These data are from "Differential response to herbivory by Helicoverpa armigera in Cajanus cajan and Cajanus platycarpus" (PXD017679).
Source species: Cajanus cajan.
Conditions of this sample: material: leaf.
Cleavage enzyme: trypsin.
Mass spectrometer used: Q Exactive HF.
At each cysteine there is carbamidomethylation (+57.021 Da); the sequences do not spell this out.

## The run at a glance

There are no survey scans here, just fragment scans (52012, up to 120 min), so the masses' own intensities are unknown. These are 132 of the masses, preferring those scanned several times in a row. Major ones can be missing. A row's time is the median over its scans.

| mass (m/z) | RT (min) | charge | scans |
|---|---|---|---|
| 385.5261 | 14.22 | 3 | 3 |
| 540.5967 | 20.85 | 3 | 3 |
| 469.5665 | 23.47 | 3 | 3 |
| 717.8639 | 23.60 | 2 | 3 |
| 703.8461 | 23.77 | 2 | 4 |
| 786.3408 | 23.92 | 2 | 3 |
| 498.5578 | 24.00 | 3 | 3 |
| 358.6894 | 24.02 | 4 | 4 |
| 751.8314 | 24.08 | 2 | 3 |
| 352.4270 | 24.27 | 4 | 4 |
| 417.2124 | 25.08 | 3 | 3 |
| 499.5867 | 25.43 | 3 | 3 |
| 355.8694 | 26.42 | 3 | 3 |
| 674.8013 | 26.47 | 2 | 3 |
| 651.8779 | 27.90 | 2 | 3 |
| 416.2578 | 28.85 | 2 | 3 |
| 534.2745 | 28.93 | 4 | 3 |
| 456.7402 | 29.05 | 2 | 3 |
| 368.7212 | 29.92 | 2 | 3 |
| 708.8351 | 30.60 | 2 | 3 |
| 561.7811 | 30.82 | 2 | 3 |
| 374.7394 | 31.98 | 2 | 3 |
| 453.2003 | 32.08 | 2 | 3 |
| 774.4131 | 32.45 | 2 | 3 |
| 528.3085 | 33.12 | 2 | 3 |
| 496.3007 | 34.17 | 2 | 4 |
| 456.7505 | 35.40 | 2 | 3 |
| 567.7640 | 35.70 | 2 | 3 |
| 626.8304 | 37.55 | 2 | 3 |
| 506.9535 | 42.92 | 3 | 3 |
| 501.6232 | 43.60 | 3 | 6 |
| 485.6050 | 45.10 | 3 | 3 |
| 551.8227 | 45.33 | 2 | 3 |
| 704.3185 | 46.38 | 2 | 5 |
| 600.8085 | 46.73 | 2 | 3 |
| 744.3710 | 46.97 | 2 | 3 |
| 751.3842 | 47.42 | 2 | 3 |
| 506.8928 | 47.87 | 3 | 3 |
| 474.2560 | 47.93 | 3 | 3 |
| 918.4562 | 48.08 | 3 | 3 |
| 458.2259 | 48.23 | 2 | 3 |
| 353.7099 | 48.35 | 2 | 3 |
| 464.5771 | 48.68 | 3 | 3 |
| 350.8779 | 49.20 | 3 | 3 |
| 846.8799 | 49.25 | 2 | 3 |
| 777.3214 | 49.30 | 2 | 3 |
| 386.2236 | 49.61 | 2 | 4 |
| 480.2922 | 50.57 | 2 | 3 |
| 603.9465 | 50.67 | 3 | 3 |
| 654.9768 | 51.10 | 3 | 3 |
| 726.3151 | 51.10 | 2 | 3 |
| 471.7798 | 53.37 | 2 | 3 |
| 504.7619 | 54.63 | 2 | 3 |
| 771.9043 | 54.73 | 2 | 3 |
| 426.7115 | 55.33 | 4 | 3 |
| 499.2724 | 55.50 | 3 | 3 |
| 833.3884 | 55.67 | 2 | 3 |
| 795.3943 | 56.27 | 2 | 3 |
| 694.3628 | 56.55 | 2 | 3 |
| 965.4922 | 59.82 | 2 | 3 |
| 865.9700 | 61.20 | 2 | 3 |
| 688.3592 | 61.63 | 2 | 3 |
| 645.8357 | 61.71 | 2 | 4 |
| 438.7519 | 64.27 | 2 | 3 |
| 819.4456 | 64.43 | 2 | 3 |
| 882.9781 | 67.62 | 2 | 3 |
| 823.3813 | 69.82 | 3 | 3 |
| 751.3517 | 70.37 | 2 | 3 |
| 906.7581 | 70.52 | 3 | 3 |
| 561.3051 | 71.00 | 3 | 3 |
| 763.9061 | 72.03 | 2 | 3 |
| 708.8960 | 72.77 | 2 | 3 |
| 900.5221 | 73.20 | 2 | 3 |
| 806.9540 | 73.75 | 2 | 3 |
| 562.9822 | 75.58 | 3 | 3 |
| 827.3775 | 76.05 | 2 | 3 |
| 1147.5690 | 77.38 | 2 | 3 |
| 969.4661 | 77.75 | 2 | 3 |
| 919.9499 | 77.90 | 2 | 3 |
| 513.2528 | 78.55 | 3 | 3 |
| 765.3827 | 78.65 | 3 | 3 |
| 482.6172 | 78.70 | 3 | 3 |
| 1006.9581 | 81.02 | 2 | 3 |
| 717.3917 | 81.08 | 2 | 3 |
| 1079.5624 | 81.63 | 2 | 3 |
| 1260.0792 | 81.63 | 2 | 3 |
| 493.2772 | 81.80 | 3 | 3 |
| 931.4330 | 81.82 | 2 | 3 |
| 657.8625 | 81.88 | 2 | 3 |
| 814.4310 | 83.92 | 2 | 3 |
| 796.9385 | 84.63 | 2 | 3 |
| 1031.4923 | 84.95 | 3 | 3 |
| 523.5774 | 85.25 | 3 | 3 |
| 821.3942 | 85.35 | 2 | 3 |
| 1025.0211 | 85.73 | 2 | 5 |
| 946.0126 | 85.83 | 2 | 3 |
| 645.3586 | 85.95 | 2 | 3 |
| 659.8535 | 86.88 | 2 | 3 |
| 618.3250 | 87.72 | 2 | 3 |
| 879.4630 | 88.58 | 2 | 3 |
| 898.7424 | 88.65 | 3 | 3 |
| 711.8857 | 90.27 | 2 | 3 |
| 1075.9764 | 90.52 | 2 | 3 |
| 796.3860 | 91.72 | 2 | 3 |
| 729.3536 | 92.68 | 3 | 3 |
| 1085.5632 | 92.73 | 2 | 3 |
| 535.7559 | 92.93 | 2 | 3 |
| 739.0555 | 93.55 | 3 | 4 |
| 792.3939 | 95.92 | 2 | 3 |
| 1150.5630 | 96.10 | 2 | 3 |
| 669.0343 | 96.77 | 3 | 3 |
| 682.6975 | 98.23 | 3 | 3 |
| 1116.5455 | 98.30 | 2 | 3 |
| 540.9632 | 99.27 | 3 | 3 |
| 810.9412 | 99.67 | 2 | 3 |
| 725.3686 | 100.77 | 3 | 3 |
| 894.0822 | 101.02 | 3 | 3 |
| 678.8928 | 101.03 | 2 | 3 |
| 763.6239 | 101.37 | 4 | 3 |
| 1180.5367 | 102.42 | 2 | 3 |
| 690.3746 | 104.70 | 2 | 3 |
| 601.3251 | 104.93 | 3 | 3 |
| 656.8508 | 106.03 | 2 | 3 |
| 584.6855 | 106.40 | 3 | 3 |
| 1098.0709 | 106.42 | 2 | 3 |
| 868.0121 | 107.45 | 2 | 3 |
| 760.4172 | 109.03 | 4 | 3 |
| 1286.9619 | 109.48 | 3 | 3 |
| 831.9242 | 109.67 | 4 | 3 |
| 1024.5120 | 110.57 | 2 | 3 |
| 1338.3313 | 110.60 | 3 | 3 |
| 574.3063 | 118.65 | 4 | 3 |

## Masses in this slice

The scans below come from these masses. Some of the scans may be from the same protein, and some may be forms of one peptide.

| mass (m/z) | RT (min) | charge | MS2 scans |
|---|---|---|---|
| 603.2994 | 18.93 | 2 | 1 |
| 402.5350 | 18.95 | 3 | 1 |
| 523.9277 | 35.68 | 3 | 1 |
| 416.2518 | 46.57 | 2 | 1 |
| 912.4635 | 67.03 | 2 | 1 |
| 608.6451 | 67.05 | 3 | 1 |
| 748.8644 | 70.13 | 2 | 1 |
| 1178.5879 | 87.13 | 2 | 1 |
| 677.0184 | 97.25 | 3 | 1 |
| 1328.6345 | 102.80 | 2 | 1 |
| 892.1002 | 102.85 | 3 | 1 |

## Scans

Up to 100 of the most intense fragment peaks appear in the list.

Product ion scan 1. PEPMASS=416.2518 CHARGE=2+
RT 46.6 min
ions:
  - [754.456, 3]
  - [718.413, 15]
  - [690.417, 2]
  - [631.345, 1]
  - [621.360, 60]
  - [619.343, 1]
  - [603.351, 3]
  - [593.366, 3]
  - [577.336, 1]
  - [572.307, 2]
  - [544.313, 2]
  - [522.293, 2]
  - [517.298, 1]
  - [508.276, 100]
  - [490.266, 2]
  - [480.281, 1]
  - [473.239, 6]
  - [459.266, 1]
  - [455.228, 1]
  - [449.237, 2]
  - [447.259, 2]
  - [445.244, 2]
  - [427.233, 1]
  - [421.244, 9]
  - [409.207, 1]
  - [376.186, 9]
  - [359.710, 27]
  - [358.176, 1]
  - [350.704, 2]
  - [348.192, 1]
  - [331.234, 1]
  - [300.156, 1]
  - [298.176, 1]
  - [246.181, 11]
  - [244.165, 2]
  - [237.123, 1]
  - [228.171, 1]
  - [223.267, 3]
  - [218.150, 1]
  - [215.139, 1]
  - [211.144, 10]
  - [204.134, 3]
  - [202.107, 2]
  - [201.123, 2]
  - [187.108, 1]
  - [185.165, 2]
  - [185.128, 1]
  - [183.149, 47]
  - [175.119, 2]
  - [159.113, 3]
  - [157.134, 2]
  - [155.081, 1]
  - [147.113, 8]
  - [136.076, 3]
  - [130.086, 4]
Fragment matches: y1 +K 147.113, y2 +P 244.165, y4 +TY 508.276, y5 +L 621.360, y6 +P 718.413, y6^2 359.710, b2 +LP 211.144, y1-NH3 130.086, y4-H2O 490.266, y5-H2O 603.351, y6-H2O^2 350.704, a2 183.149, int LT 215.139, int PLTYP 572.307, immonium Y 136.076
Top hit: LPLTYPK [high]; else LPEVFVK [very low]
More than one sequence is compatible with the scan.
Source protein: Amine oxidase (KK1_007728, A0A151U731)

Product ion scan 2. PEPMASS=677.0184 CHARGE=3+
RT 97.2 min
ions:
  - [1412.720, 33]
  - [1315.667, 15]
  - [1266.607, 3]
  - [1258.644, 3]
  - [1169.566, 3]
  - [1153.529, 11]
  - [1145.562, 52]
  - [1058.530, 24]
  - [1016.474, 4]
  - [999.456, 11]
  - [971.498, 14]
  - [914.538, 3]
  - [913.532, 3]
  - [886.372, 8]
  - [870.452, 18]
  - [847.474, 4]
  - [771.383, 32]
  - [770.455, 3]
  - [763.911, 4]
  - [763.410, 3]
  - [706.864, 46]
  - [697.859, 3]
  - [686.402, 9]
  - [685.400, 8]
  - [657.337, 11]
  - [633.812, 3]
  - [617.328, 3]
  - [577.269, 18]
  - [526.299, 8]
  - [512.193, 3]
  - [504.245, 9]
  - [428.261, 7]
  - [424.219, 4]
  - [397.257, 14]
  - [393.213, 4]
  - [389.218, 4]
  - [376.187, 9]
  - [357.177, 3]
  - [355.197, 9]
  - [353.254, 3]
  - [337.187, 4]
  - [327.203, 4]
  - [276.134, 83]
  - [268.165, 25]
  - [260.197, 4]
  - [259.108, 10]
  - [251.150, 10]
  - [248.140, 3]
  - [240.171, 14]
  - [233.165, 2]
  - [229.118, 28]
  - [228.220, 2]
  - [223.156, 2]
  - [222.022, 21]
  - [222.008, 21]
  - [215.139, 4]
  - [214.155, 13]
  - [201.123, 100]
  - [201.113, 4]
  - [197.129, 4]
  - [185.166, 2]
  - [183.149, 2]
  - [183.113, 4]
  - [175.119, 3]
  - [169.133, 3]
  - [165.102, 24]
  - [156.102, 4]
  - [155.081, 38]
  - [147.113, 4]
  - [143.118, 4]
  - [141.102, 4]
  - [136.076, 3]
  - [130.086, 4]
Fragment matches: y1 +K 147.113, y2 +I 260.197, y3 +H 397.257, y4 +E 526.299, y5 +M 657.337, y6 +N 771.383, y7 +V 870.452, y8 +T 971.498, y9 +S 1058.530, y10 +S 1145.562, y12 +GI 1315.667, y13 +P 1412.720, y13^2 706.864, y14^2 +I 763.410, b2 +DI 229.118, b3 +F 376.187, b4 +Q 504.245, b5 +I 617.328, y1-NH3 130.086, y13-H2O^2 697.859, a2 201.123, int PG 155.081, int HI-CO 223.156, int FQ-CO 248.140, int HI 251.150, int IPG 268.165, int FQ 276.134, int PGIS 355.197, int IFQ 389.218, int NMEH 512.193, y14^2 isotope 763.911
Top hit: DIFQIPGISSTVNMEHIK [very high]
Source protein: Uncharacterized protein yqjG (KK1_014332, A0A151SVU0)

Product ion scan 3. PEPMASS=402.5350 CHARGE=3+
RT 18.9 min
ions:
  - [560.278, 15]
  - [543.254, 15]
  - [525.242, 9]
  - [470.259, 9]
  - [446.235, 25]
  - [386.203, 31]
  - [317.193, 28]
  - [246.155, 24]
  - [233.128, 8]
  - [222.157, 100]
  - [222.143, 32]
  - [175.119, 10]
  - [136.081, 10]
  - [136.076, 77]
Fragment matches: y1 +R 175.119, y2 +A 246.155, y3 +A 317.193, y4 +E 446.235, y5 +N 560.278, b3 +KQE 386.203, y5-NH3 543.254, b4-H2O^2 233.128, immonium Y 136.076
Top hit: KQEPYNEAAR [very high]
Source protein: Uncharacterized protein yqjG (KK1_014332, A0A151SVU0)

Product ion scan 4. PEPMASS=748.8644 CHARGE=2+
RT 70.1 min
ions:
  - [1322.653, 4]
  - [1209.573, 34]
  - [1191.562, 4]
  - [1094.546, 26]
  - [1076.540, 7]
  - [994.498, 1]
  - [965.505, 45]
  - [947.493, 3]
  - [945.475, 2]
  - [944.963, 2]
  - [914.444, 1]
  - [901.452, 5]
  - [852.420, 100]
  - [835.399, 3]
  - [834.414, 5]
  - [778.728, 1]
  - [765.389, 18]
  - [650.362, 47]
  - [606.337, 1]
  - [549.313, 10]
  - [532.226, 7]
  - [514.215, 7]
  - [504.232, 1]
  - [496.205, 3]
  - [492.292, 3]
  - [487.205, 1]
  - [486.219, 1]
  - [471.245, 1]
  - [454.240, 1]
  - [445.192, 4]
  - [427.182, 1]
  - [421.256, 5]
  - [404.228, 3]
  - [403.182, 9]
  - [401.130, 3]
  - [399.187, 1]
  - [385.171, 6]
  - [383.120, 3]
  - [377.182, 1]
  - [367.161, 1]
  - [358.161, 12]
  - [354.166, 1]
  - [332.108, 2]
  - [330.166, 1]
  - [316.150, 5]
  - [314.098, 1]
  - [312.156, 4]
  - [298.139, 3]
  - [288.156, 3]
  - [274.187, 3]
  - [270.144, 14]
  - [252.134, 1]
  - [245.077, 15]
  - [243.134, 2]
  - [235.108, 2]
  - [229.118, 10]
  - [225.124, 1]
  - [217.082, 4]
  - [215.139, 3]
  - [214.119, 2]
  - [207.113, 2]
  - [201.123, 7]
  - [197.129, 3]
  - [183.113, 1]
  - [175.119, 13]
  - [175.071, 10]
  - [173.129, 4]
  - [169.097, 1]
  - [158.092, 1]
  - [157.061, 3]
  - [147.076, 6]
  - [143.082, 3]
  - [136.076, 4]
Fragment matches: y1 +R 175.119, y2 +V 274.187, y3 +F 421.256, y4 +A 492.292, y5 +G 549.313, y6 +T 650.362, y7 +D 765.389, y8 +S 852.420, y9 +I 965.505, y10 +E 1094.546, y11 +D 1209.573, y12 +L 1322.653, b2 +SS 175.071, b3 +L 288.156, b4 +D 403.182, b5 +E 532.226, y1-NH3 158.092, y3-NH3 404.228, y8-H2O 834.414, y8-NH3 835.399, y9-H2O 947.493, y10-H2O 1076.540, y11-H2O 1191.562, b2-H2O 157.061, b3-H2O 270.144, b4-H2O 385.171, b5-H2O 514.215, a2 147.076, a5 504.232, int SL-CO 173.129, int SL-H2O 183.113, int SL 201.123, int EI-CO 215.139, int DT 217.082, int EI-H2O 225.124, int LD 229.118, int EI 243.134, int DE 245.077, int SLD-H2O 298.139, int EIS-H2O 312.156, int SLD 316.150, int EIS 330.166, int LDE 358.161, int TGAF 377.182, int SLDE 445.192, int LDEI 471.245
Top hit: SSLDEISDTGAFVR [very high]
Source protein: Uncharacterized protein yqjG (KK1_014332, A0A151SVU0)

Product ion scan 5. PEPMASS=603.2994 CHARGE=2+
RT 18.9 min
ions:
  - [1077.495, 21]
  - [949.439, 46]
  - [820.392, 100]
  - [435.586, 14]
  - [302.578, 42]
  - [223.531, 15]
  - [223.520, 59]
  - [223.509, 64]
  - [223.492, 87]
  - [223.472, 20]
Fragment matches: y7 820.392, y8 +E 949.439, y9 +Q 1077.495
Top hit: KQEPYNEAAR [high]
Source protein: Uncharacterized protein yqjG (KK1_014332, A0A151SVU0)

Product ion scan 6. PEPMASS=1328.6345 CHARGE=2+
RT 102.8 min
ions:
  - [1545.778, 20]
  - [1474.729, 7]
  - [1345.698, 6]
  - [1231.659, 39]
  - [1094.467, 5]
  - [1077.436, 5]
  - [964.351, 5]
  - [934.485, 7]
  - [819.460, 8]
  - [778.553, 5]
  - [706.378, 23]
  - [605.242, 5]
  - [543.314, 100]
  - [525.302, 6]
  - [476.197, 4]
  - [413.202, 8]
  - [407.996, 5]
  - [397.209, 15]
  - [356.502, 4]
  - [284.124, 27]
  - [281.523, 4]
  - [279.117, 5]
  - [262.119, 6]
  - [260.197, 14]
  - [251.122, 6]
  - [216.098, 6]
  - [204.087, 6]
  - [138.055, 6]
Fragment matches: y2 +LK 260.197, y5 +PAD 543.314, y6 +Y 706.378, y7 +L 819.460, y8 +D 934.485, y11 +PSL 1231.659, y12 +N 1345.698, y13 +E 1474.729, y14 +A 1545.778, b2 +MF 279.117, y5-H2O 525.302, b4-H2O 476.197, b5-H2O 605.242, b9-NH3 1094.467, a2 251.122, int NT 216.098, int FN 262.119, int PAD 284.124, int PADL 397.209, int PSLD 413.202
Top hit: MFNTEFNNIAENPSLDLYPADLK [high]
Source protein: Uncharacterized protein yqjG (KK1_014332, A0A151SVU0)

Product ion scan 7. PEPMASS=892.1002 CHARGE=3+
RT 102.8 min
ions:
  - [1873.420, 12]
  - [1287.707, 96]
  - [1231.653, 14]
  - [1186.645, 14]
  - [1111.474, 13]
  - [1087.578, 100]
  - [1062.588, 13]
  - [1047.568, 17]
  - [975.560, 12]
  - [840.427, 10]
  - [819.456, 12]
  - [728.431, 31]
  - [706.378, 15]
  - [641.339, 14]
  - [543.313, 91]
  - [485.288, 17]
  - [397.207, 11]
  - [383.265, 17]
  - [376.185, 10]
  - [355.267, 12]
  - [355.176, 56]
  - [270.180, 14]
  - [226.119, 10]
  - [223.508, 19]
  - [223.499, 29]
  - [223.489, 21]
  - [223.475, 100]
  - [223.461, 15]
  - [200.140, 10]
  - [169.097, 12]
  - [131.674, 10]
Fragment matches: y5 543.313, y6 +Y 706.378, y7 +L 819.456, y9 +LD 1047.568, y11 +PS 1231.653
Top hit: M[+15.9949]FNTEFNNIAENPSLDLYPADLK isolated at M+2 [low]
Source protein: Uncharacterized protein yqjG (KK1_014332, A0A151SVU0), if the peptide is right

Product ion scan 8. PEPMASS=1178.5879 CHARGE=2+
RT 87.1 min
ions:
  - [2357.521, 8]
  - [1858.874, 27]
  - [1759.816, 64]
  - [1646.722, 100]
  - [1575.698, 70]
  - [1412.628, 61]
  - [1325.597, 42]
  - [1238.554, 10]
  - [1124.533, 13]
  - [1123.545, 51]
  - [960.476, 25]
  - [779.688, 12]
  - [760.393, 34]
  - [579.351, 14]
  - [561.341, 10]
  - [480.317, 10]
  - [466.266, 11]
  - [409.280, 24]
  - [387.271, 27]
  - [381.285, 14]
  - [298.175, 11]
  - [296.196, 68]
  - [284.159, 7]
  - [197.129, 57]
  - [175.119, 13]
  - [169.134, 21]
Fragment matches: y1 +R 175.119, y3 +VL 387.271, y7 760.393, y9 +AE 960.476, y10 +Y 1123.545, y11 +D 1238.554, y12 +S 1325.597, y13 +S 1412.628, y14 +Y 1575.698, y15 +A 1646.722, y16 +I 1759.816, y17 +V 1858.874, b3-H2O 284.159, b6-H2O 579.351, int PV-CO 169.134, int PV 197.129, int PVV 296.196, int TPV 298.175, int PVVI 409.280, int PVVIA 480.317
Top hit: LSTPVVIAYSSDYAEGNSDVLR [very high]
Source protein: Receptor-like serine/threonine-protein kinase (KK1_031156, A0A151RXH3)

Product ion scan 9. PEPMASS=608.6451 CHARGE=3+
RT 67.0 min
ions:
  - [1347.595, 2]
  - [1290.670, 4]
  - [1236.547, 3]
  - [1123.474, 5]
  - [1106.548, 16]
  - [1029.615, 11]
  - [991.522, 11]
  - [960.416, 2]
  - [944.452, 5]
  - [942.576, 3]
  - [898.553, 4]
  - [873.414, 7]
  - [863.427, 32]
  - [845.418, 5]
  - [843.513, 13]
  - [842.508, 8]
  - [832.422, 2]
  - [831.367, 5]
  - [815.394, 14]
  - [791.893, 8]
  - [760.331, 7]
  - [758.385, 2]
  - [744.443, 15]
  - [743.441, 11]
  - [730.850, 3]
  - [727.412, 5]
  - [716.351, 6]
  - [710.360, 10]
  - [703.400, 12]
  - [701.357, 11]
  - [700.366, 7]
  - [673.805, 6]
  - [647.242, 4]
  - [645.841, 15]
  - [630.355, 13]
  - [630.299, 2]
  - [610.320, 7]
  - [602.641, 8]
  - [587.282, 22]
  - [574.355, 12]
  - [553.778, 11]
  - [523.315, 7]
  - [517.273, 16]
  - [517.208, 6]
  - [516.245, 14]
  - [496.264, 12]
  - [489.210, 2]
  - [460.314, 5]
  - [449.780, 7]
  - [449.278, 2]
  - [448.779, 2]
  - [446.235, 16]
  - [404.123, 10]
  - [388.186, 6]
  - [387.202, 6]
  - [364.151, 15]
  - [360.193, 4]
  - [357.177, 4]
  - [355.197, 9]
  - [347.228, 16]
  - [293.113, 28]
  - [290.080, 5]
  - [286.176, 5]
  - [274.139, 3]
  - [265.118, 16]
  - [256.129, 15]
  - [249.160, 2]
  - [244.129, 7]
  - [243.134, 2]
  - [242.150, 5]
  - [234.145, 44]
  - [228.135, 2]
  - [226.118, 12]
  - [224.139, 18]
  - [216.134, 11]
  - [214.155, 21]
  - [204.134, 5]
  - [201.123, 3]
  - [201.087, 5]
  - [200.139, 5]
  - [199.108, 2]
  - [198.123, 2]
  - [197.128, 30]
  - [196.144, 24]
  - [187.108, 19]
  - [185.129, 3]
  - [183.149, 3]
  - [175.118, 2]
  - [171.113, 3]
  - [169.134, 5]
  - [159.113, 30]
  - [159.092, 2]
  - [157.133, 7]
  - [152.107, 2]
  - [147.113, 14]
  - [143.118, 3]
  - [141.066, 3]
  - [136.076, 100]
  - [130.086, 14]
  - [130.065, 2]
Fragment matches: y1 +K 147.113, y2 +S 234.145, y3 +L 347.228, y4 +I 460.314, y5 +N 574.355, y6 +E 703.400, y7 +C 863.427, y8 +K 991.522, y8^2 496.264, y9 +D 1106.548, y9^2 553.778, y10^2 +L 610.320, y11 +A 1290.670, y11^2 645.841, y12^2 +E 710.360, y13^2 +Y 791.893, b2 +QL 242.150, y1-NH3 130.086, y2-H2O 216.134, y7-H2O 845.418, b2-H2O 224.139, b3-H2O 387.202, b3-NH3 388.186, b4-H2O 516.245, b5-H2O 587.282, b6-H2O 700.366, b7-H2O 815.394, b11-NH3 1347.595, b11-H2O^2 673.805, a2 214.155, parent-H2O^3 602.641, int AL-CO 157.133, int AL 185.129, int NI-CO 200.139, int EA 201.087, int LS 201.123, int NI 228.135, int DK 244.129, int YE-CO 265.118, int CE 290.080, int YE 293.113, int ENI 357.177, int YEA 364.151, int CEN 404.123, int CENI 517.208, immonium Y 136.076
Top hit: QLYEALDKCENILSK [very high]
Source protein: Uncharacterized protein yqjG (KK1_014332, A0A151SVU0)

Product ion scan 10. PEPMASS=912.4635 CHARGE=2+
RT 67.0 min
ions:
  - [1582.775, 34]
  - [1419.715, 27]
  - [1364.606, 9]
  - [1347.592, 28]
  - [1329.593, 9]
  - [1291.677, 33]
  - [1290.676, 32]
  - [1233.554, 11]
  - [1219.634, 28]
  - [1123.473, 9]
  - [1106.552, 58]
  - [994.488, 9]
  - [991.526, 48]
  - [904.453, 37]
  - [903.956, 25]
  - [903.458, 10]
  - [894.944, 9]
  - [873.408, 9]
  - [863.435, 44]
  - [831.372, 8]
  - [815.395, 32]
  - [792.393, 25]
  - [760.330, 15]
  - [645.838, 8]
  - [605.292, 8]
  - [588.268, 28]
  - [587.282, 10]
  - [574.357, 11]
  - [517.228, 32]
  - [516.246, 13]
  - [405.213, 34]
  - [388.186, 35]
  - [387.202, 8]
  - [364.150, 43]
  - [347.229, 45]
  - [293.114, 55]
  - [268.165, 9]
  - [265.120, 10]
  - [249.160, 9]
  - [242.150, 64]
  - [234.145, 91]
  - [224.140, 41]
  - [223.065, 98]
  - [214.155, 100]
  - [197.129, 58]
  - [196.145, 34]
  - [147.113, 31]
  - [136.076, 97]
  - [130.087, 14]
Same neutral mass as scan 9, in a different charge state and at about the same time. The peaks in common include scan 9's y2, y3, y5, y7, y8, y9, y11 and y11^2.
Fragment matches: y1 +K 147.113, y2 +S 234.145, y3 +L 347.229, y5 +NI 574.357, y7 +CE 863.435, y8 +K 991.526, y9 +D 1106.552, y10 +L 1219.634, y11 +A 1290.676, y11^2 645.838, y12 +E 1419.715, y13 +Y 1582.775, b2 +QL 242.150, b3 +Y 405.213, b5 +EA 605.292, b11 1364.606, y1-NH3 130.087, b2-H2O 224.140, b3-H2O 387.202, b3-NH3 388.186, b4-H2O 516.246, b4-NH3 517.228, b5-H2O 587.282, b5-NH3 588.268, b7-H2O 815.395, b10-NH3 1233.554, b11-NH3 1347.592, a2 214.155, parent-H2O^2 903.458, parent-NH3^2 903.956, int YE-CO 265.120, int YE 293.114, int YEA 364.150, immonium Y 136.076, parent-NH3^2 isotope 904.453, y11 isotope 1291.677
Top hit: QLYEALDKCENILSK [very high]
Source protein: Uncharacterized protein yqjG (KK1_014332, A0A151SVU0)

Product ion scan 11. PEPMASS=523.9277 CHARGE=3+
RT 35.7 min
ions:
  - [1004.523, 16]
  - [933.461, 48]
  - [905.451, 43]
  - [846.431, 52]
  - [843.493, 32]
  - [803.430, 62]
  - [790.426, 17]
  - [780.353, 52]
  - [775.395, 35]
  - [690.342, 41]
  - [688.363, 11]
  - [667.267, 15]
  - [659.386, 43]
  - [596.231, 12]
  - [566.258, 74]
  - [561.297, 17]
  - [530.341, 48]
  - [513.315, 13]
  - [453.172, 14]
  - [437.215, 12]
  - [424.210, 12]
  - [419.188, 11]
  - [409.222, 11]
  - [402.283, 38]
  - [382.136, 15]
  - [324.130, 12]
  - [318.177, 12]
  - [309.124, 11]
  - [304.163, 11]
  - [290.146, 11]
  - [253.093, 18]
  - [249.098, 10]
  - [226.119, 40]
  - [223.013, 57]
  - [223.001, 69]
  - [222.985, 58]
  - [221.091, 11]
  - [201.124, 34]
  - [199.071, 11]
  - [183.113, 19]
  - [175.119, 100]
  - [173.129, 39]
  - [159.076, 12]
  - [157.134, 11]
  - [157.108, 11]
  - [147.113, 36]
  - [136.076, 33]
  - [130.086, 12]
Fragment matches: y1 +R 175.119, y3 +VK 402.283, y4 +Q 530.341, y5 +E 659.386, y6 +M 790.426, y7 +D 905.451, y8 +V 1004.523, y10^3 +HE 424.210, b4 437.215, b5 +E 566.258, b7 +VD 780.353, y1-H2O 157.108, y4-NH3 513.315, a2 157.134, a4 409.222, int ADH 324.130, int DHE 382.136, int ADHE 453.172
Top hit: LADHEVDMEQVKR [very high]
Source protein: Receptor-like serine/threonine-protein kinase (KK1_031156, A0A151RXH3)

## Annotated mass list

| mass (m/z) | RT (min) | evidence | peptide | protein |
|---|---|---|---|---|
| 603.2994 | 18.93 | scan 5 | KQEPYNEAAR | Uncharacterized protein yqjG (A0A151SVU0) |
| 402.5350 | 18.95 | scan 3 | KQEPYNEAAR | Uncharacterized protein yqjG (A0A151SVU0) |
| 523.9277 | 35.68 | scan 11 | LADHEVDMEQVKR | Receptor-like serine/threonine-protein kinase (A0A151RXH3) |
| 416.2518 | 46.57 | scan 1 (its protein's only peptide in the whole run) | LPLTYPK | Amine oxidase (A0A151U731) (rests on one peptide) |
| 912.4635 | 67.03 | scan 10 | QLYEALDKCENILSK | Uncharacterized protein yqjG (A0A151SVU0) |
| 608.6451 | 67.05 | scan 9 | QLYEALDKCENILSK | Uncharacterized protein yqjG (A0A151SVU0) |
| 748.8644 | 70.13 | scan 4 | SSLDEISDTGAFVR | Uncharacterized protein yqjG (A0A151SVU0) |
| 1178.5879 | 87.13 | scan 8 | LSTPVVIAYSSDYAEGNSDVLR | Receptor-like serine/threonine-protein kinase (A0A151RXH3) |
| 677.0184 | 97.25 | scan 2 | DIFQIPGISSTVNMEHIK | Uncharacterized protein yqjG (A0A151SVU0) |
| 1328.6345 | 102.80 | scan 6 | MFNTEFNNIAENPSLDLYPADLK | Uncharacterized protein yqjG (A0A151SVU0) |
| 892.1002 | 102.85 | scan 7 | M[+15.9949]FNTEFNNIAENPSLDLYPADLK isolated at M+2 (uncertain) | Uncharacterized protein yqjG (A0A151SVU0), if the peptide is right |

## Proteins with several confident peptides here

- Scans 2, 3, 4, 5, 6, 9 and 10: 5 peptides of Uncharacterized protein yqjG (KK1_014332, A0A151SVU0). These scans cover residues 35-48, 182-204, 230-254 and 304-321 of its 356 residues. Scan 7 may belong here too.
- Scans 8 and 11: 2 peptides of Receptor-like serine/threonine-protein kinase (KK1_031156, A0A151RXH3). These scans cover residues 218-239 and 646-658 of its 760 residues.